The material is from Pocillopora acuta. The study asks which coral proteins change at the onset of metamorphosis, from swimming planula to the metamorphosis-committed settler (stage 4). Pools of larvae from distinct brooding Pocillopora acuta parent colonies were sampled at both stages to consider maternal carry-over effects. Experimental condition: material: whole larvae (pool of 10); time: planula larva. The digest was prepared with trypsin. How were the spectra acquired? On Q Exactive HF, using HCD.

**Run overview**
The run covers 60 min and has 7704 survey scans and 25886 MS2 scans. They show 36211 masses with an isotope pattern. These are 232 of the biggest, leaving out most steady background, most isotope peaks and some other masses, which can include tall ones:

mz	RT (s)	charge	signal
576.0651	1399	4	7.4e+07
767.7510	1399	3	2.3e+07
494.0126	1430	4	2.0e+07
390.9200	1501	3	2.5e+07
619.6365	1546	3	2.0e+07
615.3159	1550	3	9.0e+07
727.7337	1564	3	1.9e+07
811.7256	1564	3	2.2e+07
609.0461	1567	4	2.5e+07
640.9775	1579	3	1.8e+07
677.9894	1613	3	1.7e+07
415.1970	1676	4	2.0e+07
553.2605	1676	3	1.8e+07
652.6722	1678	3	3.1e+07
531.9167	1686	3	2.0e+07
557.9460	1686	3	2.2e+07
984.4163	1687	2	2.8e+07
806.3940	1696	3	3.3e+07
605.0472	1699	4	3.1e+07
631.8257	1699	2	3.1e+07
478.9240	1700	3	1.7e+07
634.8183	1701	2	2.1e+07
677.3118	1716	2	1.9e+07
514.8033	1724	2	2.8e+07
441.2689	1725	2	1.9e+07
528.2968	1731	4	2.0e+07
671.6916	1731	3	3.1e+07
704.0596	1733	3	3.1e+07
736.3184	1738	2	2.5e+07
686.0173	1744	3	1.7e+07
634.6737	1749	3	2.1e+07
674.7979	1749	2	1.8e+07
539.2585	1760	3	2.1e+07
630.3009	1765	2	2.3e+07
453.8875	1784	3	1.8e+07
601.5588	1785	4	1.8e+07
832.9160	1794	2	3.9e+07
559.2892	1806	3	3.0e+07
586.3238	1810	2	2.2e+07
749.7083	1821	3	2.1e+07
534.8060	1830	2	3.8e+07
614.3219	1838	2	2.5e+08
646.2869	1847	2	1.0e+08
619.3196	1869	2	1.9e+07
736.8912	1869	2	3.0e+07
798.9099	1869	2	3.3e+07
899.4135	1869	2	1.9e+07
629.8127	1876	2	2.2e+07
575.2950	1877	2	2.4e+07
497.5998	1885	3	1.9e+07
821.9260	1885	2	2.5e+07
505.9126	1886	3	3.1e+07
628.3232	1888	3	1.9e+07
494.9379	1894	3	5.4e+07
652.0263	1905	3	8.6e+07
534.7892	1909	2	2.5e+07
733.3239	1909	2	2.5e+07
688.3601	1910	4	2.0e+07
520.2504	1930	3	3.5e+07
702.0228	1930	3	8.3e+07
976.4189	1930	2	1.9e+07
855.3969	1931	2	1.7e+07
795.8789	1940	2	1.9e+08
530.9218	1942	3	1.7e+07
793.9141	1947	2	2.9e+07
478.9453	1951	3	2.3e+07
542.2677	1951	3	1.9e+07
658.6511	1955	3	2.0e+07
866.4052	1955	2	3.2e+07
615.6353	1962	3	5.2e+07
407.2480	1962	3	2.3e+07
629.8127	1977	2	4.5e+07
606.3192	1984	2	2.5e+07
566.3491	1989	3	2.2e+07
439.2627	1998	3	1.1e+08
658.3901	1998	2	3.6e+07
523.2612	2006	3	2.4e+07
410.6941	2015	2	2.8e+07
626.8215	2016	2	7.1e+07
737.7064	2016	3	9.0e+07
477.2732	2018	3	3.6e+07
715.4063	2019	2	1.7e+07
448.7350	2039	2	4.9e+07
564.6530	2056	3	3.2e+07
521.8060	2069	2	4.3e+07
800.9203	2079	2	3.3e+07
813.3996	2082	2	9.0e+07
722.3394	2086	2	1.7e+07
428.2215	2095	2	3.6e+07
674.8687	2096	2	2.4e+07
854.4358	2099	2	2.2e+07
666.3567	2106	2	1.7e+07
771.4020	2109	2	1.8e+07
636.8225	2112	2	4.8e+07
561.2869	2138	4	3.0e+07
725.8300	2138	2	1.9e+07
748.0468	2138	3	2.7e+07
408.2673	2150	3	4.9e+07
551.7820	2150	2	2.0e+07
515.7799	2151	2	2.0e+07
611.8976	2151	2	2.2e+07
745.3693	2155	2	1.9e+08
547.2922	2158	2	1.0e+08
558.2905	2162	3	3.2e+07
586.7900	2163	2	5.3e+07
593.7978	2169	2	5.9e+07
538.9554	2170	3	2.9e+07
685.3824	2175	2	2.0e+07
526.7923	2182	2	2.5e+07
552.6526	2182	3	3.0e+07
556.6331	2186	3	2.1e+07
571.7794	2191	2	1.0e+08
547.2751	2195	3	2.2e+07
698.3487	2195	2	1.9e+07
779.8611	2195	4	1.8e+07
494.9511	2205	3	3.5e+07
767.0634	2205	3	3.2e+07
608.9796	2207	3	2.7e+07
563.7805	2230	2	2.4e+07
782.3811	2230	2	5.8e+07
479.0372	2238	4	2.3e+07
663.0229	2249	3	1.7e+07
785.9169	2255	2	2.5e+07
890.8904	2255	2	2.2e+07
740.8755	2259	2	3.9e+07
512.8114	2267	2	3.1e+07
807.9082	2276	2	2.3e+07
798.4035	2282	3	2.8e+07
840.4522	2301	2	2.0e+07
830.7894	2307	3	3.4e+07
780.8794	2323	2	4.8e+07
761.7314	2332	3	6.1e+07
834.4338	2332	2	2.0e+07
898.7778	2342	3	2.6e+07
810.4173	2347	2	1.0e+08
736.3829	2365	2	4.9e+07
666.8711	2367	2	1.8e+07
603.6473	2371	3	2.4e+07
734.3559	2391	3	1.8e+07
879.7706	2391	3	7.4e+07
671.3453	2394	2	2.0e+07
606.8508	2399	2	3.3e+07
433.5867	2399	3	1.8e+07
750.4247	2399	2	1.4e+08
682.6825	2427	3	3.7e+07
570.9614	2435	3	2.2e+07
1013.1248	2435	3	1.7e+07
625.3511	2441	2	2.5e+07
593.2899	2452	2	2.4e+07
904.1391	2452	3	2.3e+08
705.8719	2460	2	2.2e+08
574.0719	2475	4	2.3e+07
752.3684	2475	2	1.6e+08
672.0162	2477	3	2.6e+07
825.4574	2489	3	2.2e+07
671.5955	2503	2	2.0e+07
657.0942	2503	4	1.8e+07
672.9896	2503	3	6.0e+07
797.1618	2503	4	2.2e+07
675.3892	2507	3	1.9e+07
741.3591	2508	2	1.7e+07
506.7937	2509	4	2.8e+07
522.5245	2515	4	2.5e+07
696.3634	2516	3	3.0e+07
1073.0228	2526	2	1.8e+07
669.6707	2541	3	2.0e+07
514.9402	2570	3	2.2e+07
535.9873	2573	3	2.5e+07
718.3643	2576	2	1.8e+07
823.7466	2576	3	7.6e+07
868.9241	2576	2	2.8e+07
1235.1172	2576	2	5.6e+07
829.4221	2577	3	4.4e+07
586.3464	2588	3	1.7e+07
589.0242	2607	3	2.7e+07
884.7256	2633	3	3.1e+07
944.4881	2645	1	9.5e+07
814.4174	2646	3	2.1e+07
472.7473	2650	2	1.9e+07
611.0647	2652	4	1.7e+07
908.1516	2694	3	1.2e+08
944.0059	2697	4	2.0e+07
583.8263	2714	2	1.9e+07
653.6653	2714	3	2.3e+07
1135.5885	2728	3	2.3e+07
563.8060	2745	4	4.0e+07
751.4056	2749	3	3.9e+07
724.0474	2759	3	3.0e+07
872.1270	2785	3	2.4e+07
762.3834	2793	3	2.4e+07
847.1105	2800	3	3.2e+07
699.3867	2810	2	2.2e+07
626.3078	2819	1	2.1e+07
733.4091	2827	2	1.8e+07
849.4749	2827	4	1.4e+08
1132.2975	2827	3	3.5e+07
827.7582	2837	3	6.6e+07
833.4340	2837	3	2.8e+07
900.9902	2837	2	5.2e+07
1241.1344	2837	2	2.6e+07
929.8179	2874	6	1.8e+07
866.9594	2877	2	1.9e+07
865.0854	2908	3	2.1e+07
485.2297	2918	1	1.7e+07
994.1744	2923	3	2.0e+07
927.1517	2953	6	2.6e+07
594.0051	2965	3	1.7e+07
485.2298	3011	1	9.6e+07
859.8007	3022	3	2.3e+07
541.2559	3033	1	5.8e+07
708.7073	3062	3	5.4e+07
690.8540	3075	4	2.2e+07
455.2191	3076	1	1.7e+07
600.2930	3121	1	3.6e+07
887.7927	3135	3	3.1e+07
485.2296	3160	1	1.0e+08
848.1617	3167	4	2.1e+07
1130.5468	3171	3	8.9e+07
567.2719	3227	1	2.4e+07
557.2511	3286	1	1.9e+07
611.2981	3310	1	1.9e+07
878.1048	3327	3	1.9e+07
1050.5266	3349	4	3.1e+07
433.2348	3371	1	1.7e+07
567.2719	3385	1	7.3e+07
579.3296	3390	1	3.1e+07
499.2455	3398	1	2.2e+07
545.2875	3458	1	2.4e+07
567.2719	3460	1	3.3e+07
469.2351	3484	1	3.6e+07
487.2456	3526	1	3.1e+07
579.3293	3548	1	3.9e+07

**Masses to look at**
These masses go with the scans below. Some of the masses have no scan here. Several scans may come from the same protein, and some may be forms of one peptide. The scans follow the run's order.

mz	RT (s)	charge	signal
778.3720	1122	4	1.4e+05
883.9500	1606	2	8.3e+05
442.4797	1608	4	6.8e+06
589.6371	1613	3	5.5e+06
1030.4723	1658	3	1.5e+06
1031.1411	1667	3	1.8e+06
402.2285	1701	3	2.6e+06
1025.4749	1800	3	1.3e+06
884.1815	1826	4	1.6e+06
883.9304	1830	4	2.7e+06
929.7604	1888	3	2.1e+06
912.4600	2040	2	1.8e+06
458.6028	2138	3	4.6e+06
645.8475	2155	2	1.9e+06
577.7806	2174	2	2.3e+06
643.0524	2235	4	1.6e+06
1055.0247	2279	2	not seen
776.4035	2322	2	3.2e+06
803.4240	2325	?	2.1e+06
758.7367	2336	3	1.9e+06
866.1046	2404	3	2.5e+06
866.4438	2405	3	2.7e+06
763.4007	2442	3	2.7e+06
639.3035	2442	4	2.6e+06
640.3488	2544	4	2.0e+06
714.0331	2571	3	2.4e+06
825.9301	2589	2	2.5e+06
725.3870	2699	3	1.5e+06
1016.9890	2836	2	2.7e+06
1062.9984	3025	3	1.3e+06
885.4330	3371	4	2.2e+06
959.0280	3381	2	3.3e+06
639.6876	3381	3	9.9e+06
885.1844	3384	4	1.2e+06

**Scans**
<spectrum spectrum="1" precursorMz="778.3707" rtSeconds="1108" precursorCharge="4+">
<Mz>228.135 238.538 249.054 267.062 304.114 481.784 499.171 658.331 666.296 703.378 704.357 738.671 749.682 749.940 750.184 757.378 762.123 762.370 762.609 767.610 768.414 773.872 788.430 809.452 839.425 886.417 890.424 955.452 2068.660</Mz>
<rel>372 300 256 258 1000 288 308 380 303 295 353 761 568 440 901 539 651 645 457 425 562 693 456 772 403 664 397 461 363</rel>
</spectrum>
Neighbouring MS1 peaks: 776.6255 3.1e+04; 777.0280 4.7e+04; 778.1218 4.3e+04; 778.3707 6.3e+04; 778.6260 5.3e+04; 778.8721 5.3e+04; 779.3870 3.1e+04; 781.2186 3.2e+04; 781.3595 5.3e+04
Likeliest peptide: no peptide assigned

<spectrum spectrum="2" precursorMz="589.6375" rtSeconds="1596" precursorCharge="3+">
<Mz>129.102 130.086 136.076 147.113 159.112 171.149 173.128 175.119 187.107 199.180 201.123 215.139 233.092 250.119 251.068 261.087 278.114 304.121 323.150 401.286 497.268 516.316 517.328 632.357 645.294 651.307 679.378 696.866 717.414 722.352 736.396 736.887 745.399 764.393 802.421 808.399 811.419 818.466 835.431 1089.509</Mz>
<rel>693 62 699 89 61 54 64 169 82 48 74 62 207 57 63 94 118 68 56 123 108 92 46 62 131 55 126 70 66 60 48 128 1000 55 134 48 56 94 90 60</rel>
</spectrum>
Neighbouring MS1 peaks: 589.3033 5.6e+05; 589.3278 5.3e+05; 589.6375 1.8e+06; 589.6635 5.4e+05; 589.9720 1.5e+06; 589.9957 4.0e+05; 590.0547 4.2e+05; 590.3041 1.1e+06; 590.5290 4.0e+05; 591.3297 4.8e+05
Likeliest peptide: YNPERWNKYDLIR
Probability correct: 0.99
Annotation: 175.12 = y1 +R, 401.29 = y3 +LI, 516.32 = y4 +D, 679.38 = y5 +Y, 632.36 = y9^2, 696.87 = y10^2 +E, 745.40 = y11^2 +P, 497.27 = y11^3, 802.42 = y12^2 +N, 278.11 = b2 +YN, 736.40 = y11-H2O^2, 736.89 = y11-NH3^2, 261.09 = b2-NH3, 250.12 = a2, 811.42 = internal-PERWNK, 136.08 = imm(Y)

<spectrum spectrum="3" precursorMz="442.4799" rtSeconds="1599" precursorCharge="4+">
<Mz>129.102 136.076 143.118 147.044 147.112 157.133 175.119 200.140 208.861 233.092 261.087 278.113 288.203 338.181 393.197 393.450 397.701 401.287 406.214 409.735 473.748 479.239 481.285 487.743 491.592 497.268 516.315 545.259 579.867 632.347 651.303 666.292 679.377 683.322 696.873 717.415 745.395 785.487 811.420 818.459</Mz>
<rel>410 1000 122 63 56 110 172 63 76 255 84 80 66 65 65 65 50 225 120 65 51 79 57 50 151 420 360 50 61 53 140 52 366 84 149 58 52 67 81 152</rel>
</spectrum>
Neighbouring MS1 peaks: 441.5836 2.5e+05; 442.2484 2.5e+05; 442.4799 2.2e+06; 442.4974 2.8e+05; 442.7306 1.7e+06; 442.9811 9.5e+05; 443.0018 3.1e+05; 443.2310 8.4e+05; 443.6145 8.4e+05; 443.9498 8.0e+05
Same neutral mass as scan 2, in a different charge state and at about the same time. Shared peaks include that scan's y1, y3, y4, y5, y9^2, y10^2, y11^2 and y11^3.
Likeliest peptide: YNPERWNKYDLIR
Probability correct: 0.99
Annotation: 175.12 = y1 +R, 288.20 = y2 +I, 401.29 = y3 +L, 516.32 = y4 +D, 679.38 = y5 +Y, 632.35 = y9^2, 696.87 = y10^2 +E, 745.40 = y11^2 +P, 497.27 = y11^3, 278.11 = b2 +YN, 261.09 = b2-NH3, 683.32 = internal-PERWN, 811.42 = internal-PERWNK, 136.08 = imm(Y)

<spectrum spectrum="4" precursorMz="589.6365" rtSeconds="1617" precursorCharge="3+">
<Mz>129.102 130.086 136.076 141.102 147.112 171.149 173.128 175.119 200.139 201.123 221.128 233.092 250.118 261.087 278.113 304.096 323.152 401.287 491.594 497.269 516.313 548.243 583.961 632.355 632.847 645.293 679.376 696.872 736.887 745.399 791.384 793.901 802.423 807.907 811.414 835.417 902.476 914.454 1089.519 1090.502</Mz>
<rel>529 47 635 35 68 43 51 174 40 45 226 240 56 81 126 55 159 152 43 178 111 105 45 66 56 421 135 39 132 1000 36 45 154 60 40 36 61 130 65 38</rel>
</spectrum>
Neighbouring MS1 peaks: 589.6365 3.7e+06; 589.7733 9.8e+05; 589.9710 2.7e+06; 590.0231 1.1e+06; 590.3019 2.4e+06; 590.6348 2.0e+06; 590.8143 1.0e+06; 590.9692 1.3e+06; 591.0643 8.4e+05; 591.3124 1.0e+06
The same neutral mass as scan 3, in a different charge state and at about the same time. Shared peaks include scan 3's y1, y3, y4, y5, y9^2, y10^2, y11^2 and y11^3.
Likeliest peptide: YNPERWNKYDLIR
Probability correct: 0.99
Annotation: 175.12 = y1 +R, 401.29 = y3 +LI, 516.31 = y4 +D, 679.38 = y5 +Y, 632.36 = y9^2, 696.87 = y10^2 +E, 745.40 = y11^2 +P, 497.27 = y11^3, 802.42 = y12^2 +N, 278.11 = b2 +YN, 736.89 = y11-NH3^2, 793.90 = y12-NH3^2, 261.09 = b2-NH3, 250.12 = a2, 583.96 = precursor-NH3^3, 136.08 = imm(Y)

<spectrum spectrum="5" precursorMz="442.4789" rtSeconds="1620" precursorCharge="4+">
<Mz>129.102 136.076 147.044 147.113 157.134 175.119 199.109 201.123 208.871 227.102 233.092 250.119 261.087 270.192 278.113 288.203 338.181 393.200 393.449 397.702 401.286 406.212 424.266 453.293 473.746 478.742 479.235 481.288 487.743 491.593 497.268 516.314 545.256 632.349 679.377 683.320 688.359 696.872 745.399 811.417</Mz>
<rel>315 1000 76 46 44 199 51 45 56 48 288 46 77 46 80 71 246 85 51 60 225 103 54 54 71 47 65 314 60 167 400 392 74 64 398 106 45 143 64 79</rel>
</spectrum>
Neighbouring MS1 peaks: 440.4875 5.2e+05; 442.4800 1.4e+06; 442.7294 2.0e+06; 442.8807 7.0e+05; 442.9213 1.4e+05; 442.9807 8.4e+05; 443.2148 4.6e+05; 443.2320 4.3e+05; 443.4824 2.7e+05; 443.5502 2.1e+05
The same neutral mass as scan 4, at another charge and at about the same time. Shared peaks include that scan's y1, y3, y4, y5, y9^2, y10^2, y11^2 and y11^3.
Likeliest peptide: YNPERWNKYDLIR
Probability correct: 0.99
Annotation: 175.12 = y1 +R, 288.20 = y2 +I, 401.29 = y3 +L, 516.31 = y4 +D, 679.38 = y5 +Y, 632.35 = y9^2, 696.87 = y10^2 +E, 745.40 = y11^2 +P, 497.27 = y11^3, 278.11 = b2 +YN, 270.19 = y2-H2O, 688.36 = y10-NH3^2, 261.09 = b2-NH3, 250.12 = a2, 199.11 = internal-PE-CO, 227.10 = internal-PE, 811.42 = internal-PERWNK, 136.08 = imm(Y)

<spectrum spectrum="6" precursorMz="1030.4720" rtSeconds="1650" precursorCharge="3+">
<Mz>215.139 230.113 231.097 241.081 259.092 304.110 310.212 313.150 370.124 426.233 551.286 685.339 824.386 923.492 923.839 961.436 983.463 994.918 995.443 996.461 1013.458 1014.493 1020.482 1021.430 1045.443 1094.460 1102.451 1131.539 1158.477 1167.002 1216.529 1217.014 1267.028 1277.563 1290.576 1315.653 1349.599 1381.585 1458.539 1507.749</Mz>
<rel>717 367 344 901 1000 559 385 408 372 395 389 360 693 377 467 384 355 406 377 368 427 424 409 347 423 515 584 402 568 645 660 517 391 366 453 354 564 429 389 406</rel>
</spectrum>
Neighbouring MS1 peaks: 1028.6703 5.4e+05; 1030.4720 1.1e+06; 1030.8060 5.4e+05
Likeliest peptide: LTITGATVENTGSYECTATNTHGTDM[+15.9949]GLSK
Probability correct: 0.90
Annotation: 551.29 = y5, 824.39 = y8 +GTD, 961.44 = y9 +H, 1277.56 = y12 +TNT, 994.92 = y19^2, 1045.44 = y20^2 +T, 1102.45 = y21^2 +N, 1167.00 = y22^2 +E, 1216.53 = y23^2 +V, 1267.03 = y24^2 +T, 1381.59 = y27^2 +TGA, 215.14 = b2 +LT, 1158.48 = y22-NH3^2, 1349.60 = y27-CH4SO^2, 310.21 = b3-H2O, 230.11 = internal-TGA

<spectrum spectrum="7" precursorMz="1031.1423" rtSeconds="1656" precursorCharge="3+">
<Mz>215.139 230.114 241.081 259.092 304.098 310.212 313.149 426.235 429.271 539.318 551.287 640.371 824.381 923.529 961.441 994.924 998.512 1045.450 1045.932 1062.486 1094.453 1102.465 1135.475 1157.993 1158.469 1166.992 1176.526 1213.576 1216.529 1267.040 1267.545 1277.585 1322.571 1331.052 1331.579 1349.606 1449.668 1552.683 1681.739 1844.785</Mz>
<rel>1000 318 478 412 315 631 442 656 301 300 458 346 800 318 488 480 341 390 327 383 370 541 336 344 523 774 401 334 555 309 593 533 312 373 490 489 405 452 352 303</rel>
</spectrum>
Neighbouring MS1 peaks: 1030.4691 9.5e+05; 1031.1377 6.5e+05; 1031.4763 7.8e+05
Likeliest peptide: LTITGATVENTGSYECTATNTHGTDM[+15.9949]GLSK via the M+2 peak
Probability correct: 0.90
Annotation: 551.29 = y5, 824.38 = y8 +GTD, 961.44 = y9 +H, 1062.49 = y10 +T, 1176.53 = y11 +N, 1277.59 = y12 +T, 1449.67 = y14 +TA, 1552.68 = y15 +C, 1681.74 = y16 +E, 1844.79 = y17 +Y, 994.92 = y19^2 +GS, 1045.45 = y20^2 +T, 1102.47 = y21^2 +N, 1166.99 = y22^2 +E, 1216.53 = y23^2 +V, 1267.04 = y24^2 +T, 1331.05 = y26^2 +GA, 215.14 = b2 +LT, 429.27 = b4 +IT, 1213.58 = y12-CH4SO, 1331.58 = y13-NH3, 1157.99 = y22-H2O^2, 1158.47 = y22-NH3^2, 1322.57 = y26-NH3^2, 310.21 = b3-H2O, 539.32 = b6-H2O, 640.37 = b7-H2O, 230.11 = internal-TGA, 1267.55 = y24^2+i

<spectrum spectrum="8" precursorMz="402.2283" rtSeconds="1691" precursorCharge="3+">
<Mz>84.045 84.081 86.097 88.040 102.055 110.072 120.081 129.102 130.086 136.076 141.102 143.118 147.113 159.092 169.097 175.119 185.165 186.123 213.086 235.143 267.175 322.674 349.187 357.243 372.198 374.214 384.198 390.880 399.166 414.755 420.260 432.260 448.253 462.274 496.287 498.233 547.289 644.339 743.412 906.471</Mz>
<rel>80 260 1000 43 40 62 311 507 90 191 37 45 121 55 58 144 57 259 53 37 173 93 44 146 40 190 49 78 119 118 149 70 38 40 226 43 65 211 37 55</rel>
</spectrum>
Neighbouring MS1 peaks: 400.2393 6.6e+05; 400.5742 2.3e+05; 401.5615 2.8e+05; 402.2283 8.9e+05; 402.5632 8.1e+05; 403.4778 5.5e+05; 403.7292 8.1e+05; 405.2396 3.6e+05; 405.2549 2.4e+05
Likeliest peptide: IGKYVPDWVK
Probability correct: 0.99
Annotation: 147.11 = y1 +K, 432.26 = y3 +WV, 547.29 = y4 +D, 644.34 = y5 +P, 322.67 = y5^2, 743.41 = y6 +V, 906.47 = y7 +Y, 462.27 = b4, 129.10 = y1-H2O, 130.09 = y1-NH3, 141.10 = b3-H2O^2, 143.12 = a2, 349.19 = internal-GKY, 399.17 = internal-PDW, 448.25 = internal-GKYV, 498.23 = internal-VPDW, 84.08 = imm(K-NH3), 86.10 = imm(L/I), 88.04 = imm(D), 136.08 = imm(Y), 159.09 = imm(W)

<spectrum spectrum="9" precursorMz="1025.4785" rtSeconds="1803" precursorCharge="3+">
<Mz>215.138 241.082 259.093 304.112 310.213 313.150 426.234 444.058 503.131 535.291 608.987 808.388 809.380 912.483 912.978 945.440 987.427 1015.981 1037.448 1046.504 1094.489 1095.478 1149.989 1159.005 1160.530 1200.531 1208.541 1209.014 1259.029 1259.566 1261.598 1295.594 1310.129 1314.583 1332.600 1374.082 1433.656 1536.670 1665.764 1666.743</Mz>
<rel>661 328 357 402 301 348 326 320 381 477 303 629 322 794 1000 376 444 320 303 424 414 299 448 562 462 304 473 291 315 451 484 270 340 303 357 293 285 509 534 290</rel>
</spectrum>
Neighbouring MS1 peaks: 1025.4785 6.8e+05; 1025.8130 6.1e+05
Likeliest peptide: LTITGATVENTGSYECTATNTHGTDMGLSK via the M+1 peak
Probability correct: 0.85
Annotation: 535.29 = y5, 808.39 = y8 +GTD, 945.44 = y9 +H, 1046.50 = y10 +T, 1160.53 = y11 +N, 1261.60 = y12 +T, 1332.60 = y13 +A, 1433.66 = y14 +T, 1536.67 = y15 +C, 1037.45 = y20^2, 1094.49 = y21^2 +N, 1159.01 = y22^2 +E, 1208.54 = y23^2 +V, 1259.03 = y24^2 +T, 215.14 = b2 +LT, 1149.99 = y22-H2O^2, 1314.58 = y26-NH3^2, 310.21 = b3-H2O

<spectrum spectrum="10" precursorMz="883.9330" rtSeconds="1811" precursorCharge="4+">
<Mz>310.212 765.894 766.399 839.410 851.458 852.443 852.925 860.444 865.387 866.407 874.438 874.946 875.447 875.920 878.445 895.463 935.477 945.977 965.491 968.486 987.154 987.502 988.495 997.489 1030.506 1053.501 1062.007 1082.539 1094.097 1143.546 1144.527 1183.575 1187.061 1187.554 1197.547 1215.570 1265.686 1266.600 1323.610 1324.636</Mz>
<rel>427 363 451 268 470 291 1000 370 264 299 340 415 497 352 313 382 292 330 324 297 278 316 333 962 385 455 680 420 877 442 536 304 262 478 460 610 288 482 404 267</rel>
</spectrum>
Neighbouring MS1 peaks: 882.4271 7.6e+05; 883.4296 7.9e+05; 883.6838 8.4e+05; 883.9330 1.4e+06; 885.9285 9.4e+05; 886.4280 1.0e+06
Likeliest peptide: LTITGATVENTGSYECTATNTHGTDM[+15.9949]GLSKLTVK via the M+2 peak
Probability correct: 0.55
Annotation: 1265.69 = y12, 895.46 = y17^2, 945.98 = y18^2 +T, 997.49 = y19^2 +C, 1062.01 = y20^2 +E, 1143.55 = y21^2 +Y, 1187.06 = y22^2 +S, 1215.57 = y23^2 +G, 965.49 = y19-CH4SO^2, 988.50 = y19-H2O^2, 1053.50 = y20-NH3^2, 1183.58 = y23-CH4SO^2, 310.21 = b3-H2O, 1187.55 = y22^2+i

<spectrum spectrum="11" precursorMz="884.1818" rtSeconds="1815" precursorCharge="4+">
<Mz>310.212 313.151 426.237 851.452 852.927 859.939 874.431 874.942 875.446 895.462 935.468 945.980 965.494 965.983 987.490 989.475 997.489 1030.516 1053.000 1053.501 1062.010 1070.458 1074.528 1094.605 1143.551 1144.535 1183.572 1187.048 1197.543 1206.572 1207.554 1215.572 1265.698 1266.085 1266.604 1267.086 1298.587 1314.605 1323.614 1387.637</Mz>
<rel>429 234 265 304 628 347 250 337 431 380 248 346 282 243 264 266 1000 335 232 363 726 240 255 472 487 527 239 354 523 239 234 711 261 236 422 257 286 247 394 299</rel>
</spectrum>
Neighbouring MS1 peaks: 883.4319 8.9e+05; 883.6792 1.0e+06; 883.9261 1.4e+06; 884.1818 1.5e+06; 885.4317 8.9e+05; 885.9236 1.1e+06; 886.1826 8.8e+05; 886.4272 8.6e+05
Likeliest peptide: LTITGATVENTGSYECTATNTHGTDM[+15.9949]GLSKLTVK via the M+3 peak
Probability correct: 0.85
Annotation: 1265.70 = y12, 859.94 = y16^2, 895.46 = y17^2 +A, 945.98 = y18^2 +T, 997.49 = y19^2 +C, 1062.01 = y20^2 +E, 1143.55 = y21^2 +Y, 1187.05 = y22^2 +S, 1215.57 = y23^2 +G, 1266.09 = y24^2 +T, 1387.64 = y26^2 +EN, 965.49 = y19-CH4SO^2, 1053.00 = y20-H2O^2, 1053.50 = y20-NH3^2, 1183.57 = y23-CH4SO^2, 1206.57 = y23-H2O^2, 1314.61 = y25-NH3^2, 310.21 = b3-H2O

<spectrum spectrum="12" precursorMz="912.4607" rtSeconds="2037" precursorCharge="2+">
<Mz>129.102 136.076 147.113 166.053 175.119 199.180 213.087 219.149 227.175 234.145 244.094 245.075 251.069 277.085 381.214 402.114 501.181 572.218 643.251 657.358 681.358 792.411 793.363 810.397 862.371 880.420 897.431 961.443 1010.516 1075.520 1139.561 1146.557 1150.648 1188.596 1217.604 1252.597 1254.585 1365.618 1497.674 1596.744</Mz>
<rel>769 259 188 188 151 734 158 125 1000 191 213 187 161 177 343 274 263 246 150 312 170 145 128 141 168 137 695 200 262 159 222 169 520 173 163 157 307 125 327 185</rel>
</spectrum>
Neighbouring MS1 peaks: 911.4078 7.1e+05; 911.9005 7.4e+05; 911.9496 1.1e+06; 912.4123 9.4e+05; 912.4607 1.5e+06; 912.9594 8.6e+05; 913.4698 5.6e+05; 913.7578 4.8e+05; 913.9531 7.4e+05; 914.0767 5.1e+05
Likeliest peptide: ILVDQDEISENSVFSK via the M+1 peak
Probability correct: 0.99
Annotation: 147.11 = y1 +K, 234.15 = y2 +S, 381.21 = y3 +F, 681.36 = y6 +NSV, 810.40 = y7 +E, 897.43 = y8 +S, 1010.52 = y9 +I, 1139.56 = y10 +E, 1254.59 = y11 +D, 1497.67 = y13 +DQ, 1596.74 = y14 +V, 227.18 = b2 +IL, 129.10 = y1-H2O, 1365.62 = y12-NH3, 199.18 = a2, 244.09 = internal-DQ, 245.08 = internal-DE

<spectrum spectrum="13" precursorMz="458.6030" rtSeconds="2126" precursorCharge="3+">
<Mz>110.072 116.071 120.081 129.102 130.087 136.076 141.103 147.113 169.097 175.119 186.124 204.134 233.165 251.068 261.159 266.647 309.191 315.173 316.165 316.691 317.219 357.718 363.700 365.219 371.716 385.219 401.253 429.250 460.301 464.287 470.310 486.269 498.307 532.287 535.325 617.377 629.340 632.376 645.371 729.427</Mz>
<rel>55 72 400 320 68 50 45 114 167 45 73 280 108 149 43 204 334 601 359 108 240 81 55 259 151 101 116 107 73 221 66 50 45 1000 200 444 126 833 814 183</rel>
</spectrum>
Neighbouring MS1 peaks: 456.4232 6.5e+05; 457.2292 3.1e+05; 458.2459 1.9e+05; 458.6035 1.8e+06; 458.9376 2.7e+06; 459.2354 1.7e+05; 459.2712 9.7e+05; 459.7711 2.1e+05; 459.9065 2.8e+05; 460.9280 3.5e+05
Likeliest peptide: FLRDIPPAFLGK
Probability correct: 0.99
Annotation: 147.11 = y1 +K, 204.13 = y2 +G, 317.22 = y3 +L, 464.29 = y4 +F, 535.33 = y5 +A, 632.38 = y6 +P, 316.69 = y6^2, 729.43 = y7 +P, 365.22 = y7^2, 261.16 = b2 +FL, 532.29 = b4 +RD, 266.65 = b4^2, 645.37 = b5 +I, 371.72 = b6^2 +P, 129.10 = y1-H2O, 130.09 = y1-NH3, 186.12 = y2-H2O, 233.17 = a2, 617.38 = a5, 141.10 = internal-PA-CO, 169.10 = internal-PA, 316.17 = internal-PAF, 385.22 = internal-LRD, 429.25 = internal-PAFL, 486.27 = internal-PAFLG, 498.31 = internal-LRDI, 120.08 = imm(F)

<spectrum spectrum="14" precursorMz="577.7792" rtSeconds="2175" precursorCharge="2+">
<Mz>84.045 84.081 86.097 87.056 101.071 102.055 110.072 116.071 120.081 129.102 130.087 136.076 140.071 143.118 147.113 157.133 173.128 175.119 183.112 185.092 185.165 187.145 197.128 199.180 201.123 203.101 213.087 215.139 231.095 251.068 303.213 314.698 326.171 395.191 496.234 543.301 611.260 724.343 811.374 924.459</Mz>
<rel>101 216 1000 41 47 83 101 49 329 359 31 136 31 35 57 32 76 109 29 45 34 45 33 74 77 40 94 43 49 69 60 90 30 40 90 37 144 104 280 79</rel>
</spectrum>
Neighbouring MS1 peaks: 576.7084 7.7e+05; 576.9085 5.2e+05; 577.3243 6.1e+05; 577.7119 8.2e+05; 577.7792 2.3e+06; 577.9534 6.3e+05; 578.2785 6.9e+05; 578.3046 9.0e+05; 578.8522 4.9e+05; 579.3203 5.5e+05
Likeliest peptide: ETISLDCFAR
Probability correct: 0.90
Annotation: 175.12 = y1 +R, 496.23 = y4 +CFA, 611.26 = y5 +D, 724.34 = y6 +L, 811.37 = y7 +S, 924.46 = y8 +I, 231.10 = b2 +ET, 213.09 = b2-H2O, 326.17 = b3-H2O, 102.06 = a1, 203.10 = a2, 173.13 = internal-IS-CO, 183.11 = internal-IS-H2O, 187.15 = internal-TI-CO, 197.13 = internal-TI-H2O, 201.12 = internal-IS, 215.14 = internal-TI, 84.05 = imm(E-H2O), 86.10 = imm(L/I), 120.08 = imm(F)

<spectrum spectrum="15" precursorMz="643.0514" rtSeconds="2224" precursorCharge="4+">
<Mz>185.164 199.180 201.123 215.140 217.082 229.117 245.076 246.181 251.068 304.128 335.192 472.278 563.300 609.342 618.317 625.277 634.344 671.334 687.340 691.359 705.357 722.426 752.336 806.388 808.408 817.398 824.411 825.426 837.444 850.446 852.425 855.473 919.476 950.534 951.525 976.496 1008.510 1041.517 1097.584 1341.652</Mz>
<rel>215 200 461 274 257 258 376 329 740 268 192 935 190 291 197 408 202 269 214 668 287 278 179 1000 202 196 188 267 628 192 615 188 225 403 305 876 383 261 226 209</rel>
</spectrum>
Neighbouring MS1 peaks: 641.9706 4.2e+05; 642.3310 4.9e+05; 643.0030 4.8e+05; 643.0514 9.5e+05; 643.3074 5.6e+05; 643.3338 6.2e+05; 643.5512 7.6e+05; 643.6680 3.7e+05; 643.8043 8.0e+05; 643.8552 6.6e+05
Likeliest peptide: SM[+15.9949]KPYEEM[+15.9949]SIDEFLDLHPEVK
Probability correct: 0.90
Annotation: 246.18 = y2 +VK, 472.28 = y4 +PE, 609.34 = y5 +H, 722.43 = y6 +L, 837.44 = y7 +D, 950.53 = y8 +L, 1097.58 = y9 +F, 1341.65 = y11 +DE, 671.33 = y11^2, 752.34 = b6

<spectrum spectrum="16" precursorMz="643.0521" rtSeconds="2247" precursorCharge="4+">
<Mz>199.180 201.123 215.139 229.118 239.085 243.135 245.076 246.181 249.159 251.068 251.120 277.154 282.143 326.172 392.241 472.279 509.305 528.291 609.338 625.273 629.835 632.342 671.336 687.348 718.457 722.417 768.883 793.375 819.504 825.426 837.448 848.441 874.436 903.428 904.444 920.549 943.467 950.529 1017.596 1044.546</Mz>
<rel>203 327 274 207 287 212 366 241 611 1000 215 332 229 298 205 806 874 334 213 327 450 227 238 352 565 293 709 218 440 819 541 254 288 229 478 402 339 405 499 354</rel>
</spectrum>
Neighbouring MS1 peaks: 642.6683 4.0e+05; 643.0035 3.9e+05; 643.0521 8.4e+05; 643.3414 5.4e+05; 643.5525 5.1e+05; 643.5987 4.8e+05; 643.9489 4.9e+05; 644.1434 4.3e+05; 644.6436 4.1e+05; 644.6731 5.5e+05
The same precursor as scan 15 and at about the same time. Recurring here: scan 15's y2, y4, y5, y6, y7, y8 and y11^2.
Likeliest peptide: SM[+15.9949]KPYEEM[+15.9949]SIDEFLDLHPEVK
Probability correct: 0.90
Annotation: 246.18 = y2 +VK, 472.28 = y4 +PE, 609.34 = y5 +H, 722.42 = y6 +L, 837.45 = y7 +D, 950.53 = y8 +L, 671.34 = y11^2 +DEF

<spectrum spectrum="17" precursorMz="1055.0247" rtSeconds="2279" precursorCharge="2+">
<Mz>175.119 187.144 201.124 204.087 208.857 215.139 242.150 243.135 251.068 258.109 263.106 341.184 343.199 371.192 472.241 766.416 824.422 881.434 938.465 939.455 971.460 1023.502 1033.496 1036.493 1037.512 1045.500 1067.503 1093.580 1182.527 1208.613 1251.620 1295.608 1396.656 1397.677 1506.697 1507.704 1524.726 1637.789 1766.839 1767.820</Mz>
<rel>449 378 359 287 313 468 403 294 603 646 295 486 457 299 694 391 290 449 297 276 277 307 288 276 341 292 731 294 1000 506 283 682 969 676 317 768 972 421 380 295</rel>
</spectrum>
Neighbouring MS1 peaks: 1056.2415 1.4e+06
Likeliest peptide: TLQEIQTLDADDESLVRY
Probability correct: 0.99
Annotation: 766.42 = y6, 881.43 = y7 +D, 1067.50 = y9 +AD, 1182.53 = y10 +D, 1295.61 = y11 +L, 1396.66 = y12 +T, 1524.73 = y13 +Q, 1637.79 = y14 +I, 1766.84 = y15 +E, 215.14 = b2 +TL, 343.20 = b3 +Q, 472.24 = b4 +E, 1506.70 = y13-H2O, 1507.70 = y13-NH3, 939.46 = y16-NH3^2, 187.14 = a2, 201.12 = internal-SL, 242.15 = internal-LQ, 243.14 = internal-EI, 258.11 = internal-QE, 371.19 = internal-LQE

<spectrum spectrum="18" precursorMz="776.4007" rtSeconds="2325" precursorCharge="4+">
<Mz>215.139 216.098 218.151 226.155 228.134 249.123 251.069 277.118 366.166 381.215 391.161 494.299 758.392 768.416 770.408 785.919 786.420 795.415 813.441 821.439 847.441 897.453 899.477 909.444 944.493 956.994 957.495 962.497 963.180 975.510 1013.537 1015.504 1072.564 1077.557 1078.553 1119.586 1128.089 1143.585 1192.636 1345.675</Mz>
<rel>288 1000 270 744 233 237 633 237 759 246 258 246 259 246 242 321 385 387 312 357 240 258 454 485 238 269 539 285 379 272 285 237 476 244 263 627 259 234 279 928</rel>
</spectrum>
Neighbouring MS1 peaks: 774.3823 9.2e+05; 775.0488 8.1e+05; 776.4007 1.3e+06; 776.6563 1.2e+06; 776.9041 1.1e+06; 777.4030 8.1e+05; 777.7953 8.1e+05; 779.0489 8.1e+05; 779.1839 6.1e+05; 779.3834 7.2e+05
Likeliest peptide: TNFENIKTQLDGVAPKPEPINWDLYAK via the M+1 peak
Probability correct: 0.50
Could also be: TNFEN[+0.9840]IKTQLDGVAPKPEPINWDLYAK, 0.15; TNFENIKTQ[+0.9840]LDGVAPKPEPINWDLYAK, 0.05
Annotation (top candidate): 218.15 = y2 +AK, 381.22 = y3 +Y, 494.30 = y4 +L, 795.42 = y6 +WD, 909.44 = y7 +N, 1119.59 = y9 +PI, 1345.68 = y11 +PE, 785.92 = y13^2 +PK, 821.44 = y14^2 +A, 899.48 = y16^2 +GV, 956.99 = y17^2 +D, 1013.54 = y18^2 +L, 1077.56 = y19^2 +Q, 1128.09 = y20^2 +T, 216.10 = b2 +TN, 847.44 = b7, 226.16 = internal-PK, 228.13 = internal-NI, 249.12 = internal-FE-CO, 277.12 = internal-FE, 391.16 = internal-NFE, 786.42 = y13^2+i, 957.50 = y17^2+i

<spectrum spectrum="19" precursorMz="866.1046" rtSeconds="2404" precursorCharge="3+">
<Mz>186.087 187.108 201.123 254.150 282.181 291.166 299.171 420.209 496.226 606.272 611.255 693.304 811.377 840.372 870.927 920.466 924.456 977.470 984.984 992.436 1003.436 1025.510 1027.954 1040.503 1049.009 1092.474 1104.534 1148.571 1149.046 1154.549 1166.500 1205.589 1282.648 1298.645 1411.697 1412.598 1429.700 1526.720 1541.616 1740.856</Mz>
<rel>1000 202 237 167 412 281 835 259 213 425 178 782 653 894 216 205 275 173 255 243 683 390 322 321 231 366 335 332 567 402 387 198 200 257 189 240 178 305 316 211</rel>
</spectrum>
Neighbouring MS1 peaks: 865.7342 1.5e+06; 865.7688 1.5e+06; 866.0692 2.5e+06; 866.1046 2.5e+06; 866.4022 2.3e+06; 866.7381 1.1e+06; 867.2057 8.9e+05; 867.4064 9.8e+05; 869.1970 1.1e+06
Likeliest peptide: VSLAQQEVTIDEKETISLDCFAR via the M+1 peak
Probability correct: 0.85
Annotation: 496.23 = y4, 611.26 = y5 +D, 811.38 = y7 +SL, 924.46 = y8 +I, 1025.51 = y9 +T, 1154.55 = y10 +E, 1282.65 = y11 +K, 1411.70 = y12 +E, 1526.72 = y13 +D, 1740.86 = y15 +TI, 870.93 = y15^2, 920.47 = y16^2 +V, 984.98 = y17^2 +E, 1049.01 = y18^2 +Q, 1148.57 = y20^2 +AQ, 187.11 = b2 +VS, 1040.50 = y18-NH3^2, 1104.53 = y19-NH3^2, 282.18 = b3-H2O

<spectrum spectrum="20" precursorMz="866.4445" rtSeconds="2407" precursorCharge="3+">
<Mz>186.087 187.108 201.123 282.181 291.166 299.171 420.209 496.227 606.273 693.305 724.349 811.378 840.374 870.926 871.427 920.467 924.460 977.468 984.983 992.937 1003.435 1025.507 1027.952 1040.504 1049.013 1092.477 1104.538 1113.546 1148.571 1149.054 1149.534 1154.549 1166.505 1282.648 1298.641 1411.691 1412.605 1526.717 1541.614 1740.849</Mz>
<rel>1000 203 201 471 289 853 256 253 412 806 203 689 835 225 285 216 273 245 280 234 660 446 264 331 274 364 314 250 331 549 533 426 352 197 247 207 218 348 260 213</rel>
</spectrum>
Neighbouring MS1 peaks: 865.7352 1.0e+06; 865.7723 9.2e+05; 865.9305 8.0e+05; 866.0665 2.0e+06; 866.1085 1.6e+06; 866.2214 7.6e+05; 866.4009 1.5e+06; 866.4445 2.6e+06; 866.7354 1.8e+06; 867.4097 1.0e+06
Likeliest peptide: VSLAQQEVTIDEKETISLDCFAR via the M+2 peak
Probability correct: 0.75
Could also be: VSLAQ[+0.9840]QEVTIDEKETISLDCFAR via the M+1 peak, 0.15
Annotation (top candidate): 724.35 = y6, 811.38 = y7 +S, 924.46 = y8 +I, 1025.51 = y9 +T, 1154.55 = y10 +E, 1282.65 = y11 +K, 1411.69 = y12 +E, 1526.72 = y13 +D, 1740.85 = y15 +TI, 870.93 = y15^2, 920.47 = y16^2 +V, 984.98 = y17^2 +E, 1049.01 = y18^2 +Q, 1148.57 = y20^2 +AQ, 187.11 = b2 +VS, 1040.50 = y18-NH3^2, 1104.54 = y19-NH3^2, 282.18 = b3-H2O, 871.43 = y15^2+i

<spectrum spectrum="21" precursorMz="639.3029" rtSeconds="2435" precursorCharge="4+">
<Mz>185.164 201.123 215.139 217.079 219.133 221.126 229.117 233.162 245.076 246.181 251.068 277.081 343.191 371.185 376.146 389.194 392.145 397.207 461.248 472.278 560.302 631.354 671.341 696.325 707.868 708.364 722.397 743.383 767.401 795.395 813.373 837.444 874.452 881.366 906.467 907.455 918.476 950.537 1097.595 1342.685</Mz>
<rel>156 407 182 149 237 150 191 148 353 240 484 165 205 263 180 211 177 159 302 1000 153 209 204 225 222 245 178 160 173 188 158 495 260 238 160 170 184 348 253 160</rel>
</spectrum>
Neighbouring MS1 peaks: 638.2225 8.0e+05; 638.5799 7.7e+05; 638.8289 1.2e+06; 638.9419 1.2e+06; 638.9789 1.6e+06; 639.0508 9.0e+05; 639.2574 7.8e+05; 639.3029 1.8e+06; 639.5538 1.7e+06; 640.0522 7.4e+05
Likeliest peptide: SM[+15.9949]KPYEEMSIDEFLDLHPEVK via the M+1 peak
Probability correct: 0.75
Could also be: SMKPYEEM[+15.9949]SIDEFLDLHPEVK via the M+1 peak, 0.10; SMKP[+15.9949]YEEMSIDEFLDLHPEVK via the M+1 peak, 0.05
Annotation (top candidate): 246.18 = y2 +VK, 472.28 = y4 +PE, 837.44 = y7 +DLH, 950.54 = y8 +L, 1097.60 = y9 +F, 671.34 = y11^2 +DE, 881.37 = b7, 392.15 = internal-DEF

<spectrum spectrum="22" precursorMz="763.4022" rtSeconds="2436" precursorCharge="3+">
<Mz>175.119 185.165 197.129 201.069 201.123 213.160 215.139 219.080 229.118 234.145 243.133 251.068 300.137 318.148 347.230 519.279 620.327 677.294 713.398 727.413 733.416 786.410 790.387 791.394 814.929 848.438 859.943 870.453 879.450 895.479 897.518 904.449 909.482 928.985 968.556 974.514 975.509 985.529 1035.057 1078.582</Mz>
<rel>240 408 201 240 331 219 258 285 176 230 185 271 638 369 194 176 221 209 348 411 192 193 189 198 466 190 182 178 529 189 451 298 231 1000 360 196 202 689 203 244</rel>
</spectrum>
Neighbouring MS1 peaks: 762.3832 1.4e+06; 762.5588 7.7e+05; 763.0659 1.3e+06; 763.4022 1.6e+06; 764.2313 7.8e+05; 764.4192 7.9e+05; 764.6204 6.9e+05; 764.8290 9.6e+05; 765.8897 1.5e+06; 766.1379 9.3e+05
Likeliest peptide: MSVIVEGRPDIELDLTGDLSK via the M+1 peak
Probability correct: 0.99
Annotation: 234.15 = y2 +SK, 347.23 = y3 +L, 519.28 = y5 +GD, 620.33 = y6 +T, 733.42 = y7 +L, 848.44 = y8 +D, 814.93 = y15^2, 879.45 = y16^2 +E, 928.99 = y17^2 +V, 985.53 = y18^2 +I, 1035.06 = y19^2 +V, 1078.58 = y20^2 +S, 219.08 = b2 +MS, 318.15 = b3 +V, 870.45 = y16-H2O^2, 201.07 = b2-H2O, 300.14 = b3-H2O, 185.17 = internal-VI-CO, 197.13 = internal-LT-H2O, 201.12 = internal-LS, 213.16 = internal-VI, 215.14 = internal-LT, 229.12 = internal-VE, 243.13 = internal-IE

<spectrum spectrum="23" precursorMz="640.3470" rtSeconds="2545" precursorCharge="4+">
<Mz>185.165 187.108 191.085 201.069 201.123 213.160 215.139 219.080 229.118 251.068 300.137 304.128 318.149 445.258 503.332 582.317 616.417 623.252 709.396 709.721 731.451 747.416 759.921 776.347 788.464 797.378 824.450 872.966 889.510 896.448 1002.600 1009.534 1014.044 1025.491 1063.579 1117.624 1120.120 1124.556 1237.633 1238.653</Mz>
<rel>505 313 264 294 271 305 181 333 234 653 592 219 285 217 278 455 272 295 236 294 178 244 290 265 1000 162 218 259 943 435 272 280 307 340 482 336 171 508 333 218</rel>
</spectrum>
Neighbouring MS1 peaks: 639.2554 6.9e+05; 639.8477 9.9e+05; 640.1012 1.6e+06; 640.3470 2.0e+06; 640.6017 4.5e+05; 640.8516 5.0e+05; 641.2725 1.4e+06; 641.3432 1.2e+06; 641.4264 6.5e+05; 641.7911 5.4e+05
Likeliest peptide: MSVIVEGRPDIELDLTGDLSKLR via the M+2 peak
Probability correct: 0.99
Annotation: 503.33 = y4, 616.42 = y5 +L, 731.45 = y6 +D, 788.46 = y7 +G, 889.51 = y8 +T, 445.26 = y8^2, 1002.60 = y9 +L, 1117.62 = y10 +D, 1014.04 = y18^2, 1063.58 = y19^2 +V, 709.40 = y19^3, 1120.12 = y20^2 +I, 219.08 = b2 +MS, 318.15 = b3 +V, 201.07 = b2-H2O, 300.14 = b3-H2O, 191.09 = a2, 185.17 = internal-VI-CO, 187.11 = internal-SV, 201.12 = internal-LS, 213.16 = internal-VI, 215.14 = internal-LT, 229.12 = internal-VE

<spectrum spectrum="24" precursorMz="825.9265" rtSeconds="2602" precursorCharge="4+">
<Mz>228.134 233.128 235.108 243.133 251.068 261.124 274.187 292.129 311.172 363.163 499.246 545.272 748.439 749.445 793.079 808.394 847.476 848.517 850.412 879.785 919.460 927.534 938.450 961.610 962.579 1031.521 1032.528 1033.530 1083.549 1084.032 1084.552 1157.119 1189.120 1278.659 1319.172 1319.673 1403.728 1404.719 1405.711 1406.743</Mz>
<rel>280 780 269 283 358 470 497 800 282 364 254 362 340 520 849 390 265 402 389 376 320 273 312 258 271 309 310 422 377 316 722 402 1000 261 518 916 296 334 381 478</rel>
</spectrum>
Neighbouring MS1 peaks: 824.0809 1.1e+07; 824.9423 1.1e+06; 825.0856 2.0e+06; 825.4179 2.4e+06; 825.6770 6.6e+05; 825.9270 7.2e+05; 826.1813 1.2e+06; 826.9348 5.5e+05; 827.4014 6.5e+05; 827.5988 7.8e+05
Likeliest peptide: AYGAVTVPYPIDTLTSKINEAEKEM[+15.9949]ETLAK via the M+2 peak
Probability correct: 0.60
Annotation: 919.46 = y16^2, 1084.03 = y19^2 +DTL, 1189.12 = y21^2 +PI, 793.08 = y21^3, 1319.17 = y23^2 +PY, 879.79 = y23^3, 235.11 = b2 +AY, 292.13 = b3 +G, 363.16 = b4 +A, 1157.12 = y21-CH4SO^2, 545.27 = b6-H2O, 228.13 = internal-GAV, 1319.67 = y23^2+i

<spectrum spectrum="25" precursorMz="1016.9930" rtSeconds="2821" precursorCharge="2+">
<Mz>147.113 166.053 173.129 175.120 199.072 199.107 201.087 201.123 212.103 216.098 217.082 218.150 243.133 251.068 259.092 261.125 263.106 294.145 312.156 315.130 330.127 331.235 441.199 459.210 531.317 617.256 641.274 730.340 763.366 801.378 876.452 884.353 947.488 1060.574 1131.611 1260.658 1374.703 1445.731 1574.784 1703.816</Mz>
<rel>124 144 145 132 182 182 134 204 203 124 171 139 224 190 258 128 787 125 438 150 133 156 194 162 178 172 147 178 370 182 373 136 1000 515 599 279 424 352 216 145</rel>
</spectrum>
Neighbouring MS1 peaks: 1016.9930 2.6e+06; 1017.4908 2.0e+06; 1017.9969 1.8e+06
Likeliest peptide: ESIEEANEAIALCEAELAK
Probability correct: 0.90
Annotation: 147.11 = y1 +K, 218.15 = y2 +A, 331.24 = y3 +L, 531.32 = y5 +AE, 763.37 = y7 +CE, 876.45 = y8 +L, 947.49 = y9 +A, 1060.57 = y10 +I, 1131.61 = y11 +A, 1260.66 = y12 +E, 1374.70 = y13 +N, 1445.73 = y14 +A, 1574.78 = y15 +E, 1703.82 = y16 +E, 217.08 = b2 +ES, 459.21 = b4 +IE, 201.12 = y2-NH3, 199.07 = b2-H2O, 312.16 = b3-H2O, 441.20 = b4-H2O, 641.27 = b6-H2O, 884.35 = b8-H2O, 201.09 = internal-EA, 243.13 = internal-IE, 259.09 = internal-EE, 315.13 = internal-EAN

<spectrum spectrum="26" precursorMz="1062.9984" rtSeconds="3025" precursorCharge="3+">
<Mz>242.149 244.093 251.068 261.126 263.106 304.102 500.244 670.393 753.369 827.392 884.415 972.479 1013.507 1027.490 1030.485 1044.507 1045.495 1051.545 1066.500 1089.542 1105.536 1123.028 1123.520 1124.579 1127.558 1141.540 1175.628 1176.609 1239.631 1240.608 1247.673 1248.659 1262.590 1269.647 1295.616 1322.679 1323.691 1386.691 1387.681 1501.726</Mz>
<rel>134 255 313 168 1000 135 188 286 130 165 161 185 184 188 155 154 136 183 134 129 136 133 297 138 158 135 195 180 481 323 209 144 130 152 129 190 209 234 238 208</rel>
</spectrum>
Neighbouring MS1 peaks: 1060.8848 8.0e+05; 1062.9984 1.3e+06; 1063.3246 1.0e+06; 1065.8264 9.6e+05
Likeliest peptide: unknown

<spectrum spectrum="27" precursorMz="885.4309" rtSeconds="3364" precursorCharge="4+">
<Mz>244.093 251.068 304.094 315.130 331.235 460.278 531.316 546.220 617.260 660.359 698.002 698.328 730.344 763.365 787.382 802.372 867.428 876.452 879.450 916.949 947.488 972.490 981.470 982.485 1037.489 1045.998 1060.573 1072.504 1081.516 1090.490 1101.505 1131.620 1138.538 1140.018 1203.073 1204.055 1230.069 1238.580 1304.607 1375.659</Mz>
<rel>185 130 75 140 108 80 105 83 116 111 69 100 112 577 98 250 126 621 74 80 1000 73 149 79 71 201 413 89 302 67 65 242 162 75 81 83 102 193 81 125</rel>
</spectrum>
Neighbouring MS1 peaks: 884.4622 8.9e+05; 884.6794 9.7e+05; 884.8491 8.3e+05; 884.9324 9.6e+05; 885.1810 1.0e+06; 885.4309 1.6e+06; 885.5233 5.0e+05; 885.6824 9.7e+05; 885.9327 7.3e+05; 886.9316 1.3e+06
Likeliest peptide: INEAEKEM[+15.9949]ETLAKESIEEANEAIALCEAELAK via the M+3 peak
Probability correct: 0.90
Annotation: 331.24 = y3 +LAK, 460.28 = y4 +E, 531.32 = y5 +A, 660.36 = y6 +E, 763.37 = y7 +C, 876.45 = y8 +L, 947.49 = y9 +A, 1060.57 = y10 +I, 1131.62 = y11 +A, 1304.61 = b11, 1375.66 = b12 +A, 916.95 = b16^2, 981.47 = b17^2 +E, 1046.00 = b18^2 +E, 1081.52 = b19^2 +A, 1138.54 = b20^2 +N, 1203.07 = b21^2 +E, 802.37 = b21^3, 1238.58 = b22^2 +A, 1037.49 = b18-NH3^2, 1072.50 = b19-H2O^2, 1230.07 = b22-NH3^2, 244.09 = internal-NE, 315.13 = internal-NEA

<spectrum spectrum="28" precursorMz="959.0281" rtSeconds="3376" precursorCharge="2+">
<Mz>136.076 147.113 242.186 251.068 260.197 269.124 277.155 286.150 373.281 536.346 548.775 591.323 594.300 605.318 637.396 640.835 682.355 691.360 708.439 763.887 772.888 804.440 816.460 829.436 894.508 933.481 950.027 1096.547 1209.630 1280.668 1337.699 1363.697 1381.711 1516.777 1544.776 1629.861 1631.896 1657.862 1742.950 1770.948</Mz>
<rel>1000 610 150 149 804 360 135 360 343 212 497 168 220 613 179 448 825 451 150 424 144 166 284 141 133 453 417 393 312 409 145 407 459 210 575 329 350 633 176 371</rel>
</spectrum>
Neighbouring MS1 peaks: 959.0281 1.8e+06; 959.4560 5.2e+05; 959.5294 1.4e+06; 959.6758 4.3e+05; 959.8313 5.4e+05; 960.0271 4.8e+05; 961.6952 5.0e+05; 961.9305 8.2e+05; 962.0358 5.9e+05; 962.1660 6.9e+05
Likeliest peptide: ERPPNPIEYLATYLLK
Probability correct: 0.99
Annotation: 147.11 = y1 +K, 260.20 = y2 +L, 373.28 = y3 +L, 536.35 = y4 +Y, 637.40 = y5 +T, 708.44 = y6 +A, 1631.90 = y14, 816.46 = y14^2, 894.51 = y15^2 +R, 286.15 = b2 +ER, 594.30 = b5 +PPN, 691.36 = b6 +P, 804.44 = b7 +I, 933.48 = b8 +E, 1096.55 = b9 +Y, 548.78 = b9^2, 1209.63 = b10 +L, 605.32 = b10^2, 1280.67 = b11 +A, 640.84 = b11^2, 1381.71 = b12 +T, 1544.78 = b13 +Y, 772.89 = b13^2, 1657.86 = b14 +L, 829.44 = b14^2, 1770.95 = b15 +L, 242.19 = y2-H2O, 269.12 = b2-NH3, 1363.70 = b12-H2O, 682.36 = b12-H2O^2, 763.89 = b13-H2O^2, 1516.78 = a13, 1629.86 = a14, 1742.95 = a15, 950.03 = precursor-H2O^2, 277.16 = internal-YL, 136.08 = imm(Y)

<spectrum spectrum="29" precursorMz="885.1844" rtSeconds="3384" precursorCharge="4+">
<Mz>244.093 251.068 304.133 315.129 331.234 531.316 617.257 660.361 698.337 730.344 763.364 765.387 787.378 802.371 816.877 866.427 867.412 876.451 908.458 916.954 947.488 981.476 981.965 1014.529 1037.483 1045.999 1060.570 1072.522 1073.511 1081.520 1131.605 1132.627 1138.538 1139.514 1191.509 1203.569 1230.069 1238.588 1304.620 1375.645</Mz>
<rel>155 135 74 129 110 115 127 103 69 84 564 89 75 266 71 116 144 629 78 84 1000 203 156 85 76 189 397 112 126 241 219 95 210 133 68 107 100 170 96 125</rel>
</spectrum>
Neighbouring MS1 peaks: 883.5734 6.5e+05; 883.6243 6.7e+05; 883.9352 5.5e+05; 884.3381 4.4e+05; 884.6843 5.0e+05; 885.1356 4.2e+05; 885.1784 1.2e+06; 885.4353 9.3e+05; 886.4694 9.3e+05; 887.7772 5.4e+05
Likeliest peptide: INEAEKEM[+15.9949]ETLAKESIEEANEAIALCEAELAK via the M+2 peak
Probability correct: 0.90
Annotation: 331.23 = y3 +LAK, 531.32 = y5 +AE, 660.36 = y6 +E, 763.36 = y7 +C, 876.45 = y8 +L, 947.49 = y9 +A, 1060.57 = y10 +I, 1131.61 = y11 +A, 1191.51 = b10, 1304.62 = b11 +L, 1375.65 = b12 +A, 916.95 = b16^2, 981.48 = b17^2 +E, 1046.00 = b18^2 +E, 1081.52 = b19^2 +A, 1138.54 = b20^2 +N, 802.37 = b21^3 +E, 1238.59 = b22^2 +A, 1037.48 = b18-NH3^2, 1072.52 = b19-H2O^2, 1230.07 = b22-NH3^2, 244.09 = internal-NE, 315.13 = internal-NEA

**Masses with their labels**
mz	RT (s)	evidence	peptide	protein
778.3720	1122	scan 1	unknown	-
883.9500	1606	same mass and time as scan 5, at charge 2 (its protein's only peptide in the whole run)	YNPERWNKYDLIR	Uncharacterized protein (A0A3M6TYH7) (rests on one peptide)
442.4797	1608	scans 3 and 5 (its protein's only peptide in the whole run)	YNPERWNKYDLIR	Uncharacterized protein (A0A3M6TYH7) (rests on one peptide)
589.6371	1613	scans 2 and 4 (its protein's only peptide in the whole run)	YNPERWNKYDLIR	Uncharacterized protein (A0A3M6TYH7) (rests on one peptide)
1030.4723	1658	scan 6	LTITGATVENTGSYECTATNTHGTDM[+15.9949]GLSK	Sushi, von Willebrand factor type A, EGF and pentraxin domain-containing protein 1-like (A0AAU9WU56)
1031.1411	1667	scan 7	LTITGATVENTGSYECTATNTHGTDM[+15.9949]GLSK via the M+2 peak	Sushi, von Willebrand factor type A, EGF and pentraxin domain-containing protein 1-like (A0AAU9WU56)
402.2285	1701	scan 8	IGKYVPDWVK	ATP synthase subunit d, mitochondrial (A0AAU9W1Z4)
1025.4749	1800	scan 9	LTITGATVENTGSYECTATNTHGTDMGLSK via the M+1 peak	Sushi, von Willebrand factor type A, EGF and pentraxin domain-containing protein 1-like (A0AAU9WU56)
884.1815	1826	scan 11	LTITGATVENTGSYECTATNTHGTDM[+15.9949]GLSKLTVK via the M+3 peak	Sushi, von Willebrand factor type A, EGF and pentraxin domain-containing protein 1-like (A0AAU9WU56)
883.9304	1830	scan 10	LTITGATVENTGSYECTATNTHGTDM[+15.9949]GLSKLTVK via the M+2 peak (uncertain)	Sushi, von Willebrand factor type A, EGF and pentraxin domain-containing protein 1-like (A0AAU9WU56), if the peptide is right
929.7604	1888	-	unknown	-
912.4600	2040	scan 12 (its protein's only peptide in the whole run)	ILVDQDEISENSVFSK via the M+1 peak	Alpha-2-macroglobulin RAP C-terminal domain-containing protein (A0A3M6TVR4) (rests on one peptide)
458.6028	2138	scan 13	FLRDIPPAFLGK	Sushi, von Willebrand factor type A, EGF and pentraxin domain-containing protein 1-like (A0AAU9WU56)
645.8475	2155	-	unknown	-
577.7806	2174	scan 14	ETISLDCFAR	Sushi, von Willebrand factor type A, EGF and pentraxin domain-containing protein 1-like (A0AAU9WU56)
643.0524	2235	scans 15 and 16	SM[+15.9949]KPYEEM[+15.9949]SIDEFLDLHPEVK	ATP synthase subunit d, mitochondrial (A0AAU9W1Z4)
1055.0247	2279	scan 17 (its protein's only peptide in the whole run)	TLQEIQTLDADDESLVRY	Rho GDP-dissociation inhibitor 3 (A0A3M6TY20) (rests on one peptide)
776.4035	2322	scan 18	TNFENIKTQLDGVAPKPEPINWDLYAK via the M+1 peak (uncertain)	ATP synthase subunit d, mitochondrial (A0AAU9W1Z4), if the peptide is right
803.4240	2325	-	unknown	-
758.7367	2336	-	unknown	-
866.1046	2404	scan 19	VSLAQQEVTIDEKETISLDCFAR via the M+1 peak	Sushi, von Willebrand factor type A, EGF and pentraxin domain-containing protein 1-like (A0AAU9WU56)
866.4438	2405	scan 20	VSLAQQEVTIDEKETISLDCFAR via the M+2 peak (uncertain)	Sushi, von Willebrand factor type A, EGF and pentraxin domain-containing protein 1-like (A0AAU9WU56)
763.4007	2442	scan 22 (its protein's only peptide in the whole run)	MSVIVEGRPDIELDLTGDLSK via the M+1 peak	Rho GDP-dissociation inhibitor 3 (A0A3M6TY20) (rests on one peptide)
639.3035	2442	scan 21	SM[+15.9949]KPYEEMSIDEFLDLHPEVK via the M+1 peak (site uncertain)	ATP synthase subunit d, mitochondrial (A0AAU9W1Z4)
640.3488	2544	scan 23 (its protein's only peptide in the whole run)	MSVIVEGRPDIELDLTGDLSKLR via the M+2 peak	Rho GDP-dissociation inhibitor 3 (A0A3M6TY20) (rests on one peptide)
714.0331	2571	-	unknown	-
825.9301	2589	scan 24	AYGAVTVPYPIDTLTSKINEAEKEM[+15.9949]ETLAK via the M+2 peak (uncertain)	ATP synthase subunit d, mitochondrial (A0AAU9W1Z4), if the peptide is right
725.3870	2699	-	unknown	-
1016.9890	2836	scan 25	ESIEEANEAIALCEAELAK	ATP synthase subunit d, mitochondrial (A0AAU9W1Z4)
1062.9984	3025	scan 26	unknown	-
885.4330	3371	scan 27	INEAEKEM[+15.9949]ETLAKESIEEANEAIALCEAELAK via the M+3 peak	ATP synthase subunit d, mitochondrial (A0AAU9W1Z4)
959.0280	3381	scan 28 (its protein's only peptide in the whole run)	ERPPNPIEYLATYLLK	Haloacid dehalogenase-like hydrolase domain-containing protein 3 (A0A3M6TEJ9) (rests on one peptide)
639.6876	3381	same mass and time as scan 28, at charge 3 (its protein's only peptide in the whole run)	ERPPNPIEYLATYLLK	Haloacid dehalogenase-like hydrolase domain-containing protein 3 (A0A3M6TEJ9) (rests on one peptide)
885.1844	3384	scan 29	INEAEKEM[+15.9949]ETLAKESIEEANEAIALCEAELAK via the M+2 peak	ATP synthase subunit d, mitochondrial (A0AAU9W1Z4)

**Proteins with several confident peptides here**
- Scans 6, 7, 9, 11, 13, 14, 19 and 20: 5 peptides of Sushi, von Willebrand factor type A, EGF and pentraxin domain-containing protein 1-like (PMEA_00012346, A0AAU9WU56, Pocillopora meandrina). These scans cover residues 770-792, 803-814 and 832-865 of its 876 residues. Scan 10 may belong here too.
- Scans 8, 15, 16, 21, 25, 27 and 29: 4 peptides of ATP synthase subunit d, mitochondrial (PMEA_00025873, A0AAU9W1Z4, Pocillopora meandrina). These scans cover residues 6-15, 90-121 and 124-144 of its 161 residues. Scans 18 and 24 may belong here too.
- Scans 17, 22 and 23: 3 peptides of Rho GDP-dissociation inhibitor 3 (pdam_00000528, A0A3M6TY20, Pocillopora damicornis). These scans cover residues 29-46 and 70-92 of its 197 residues.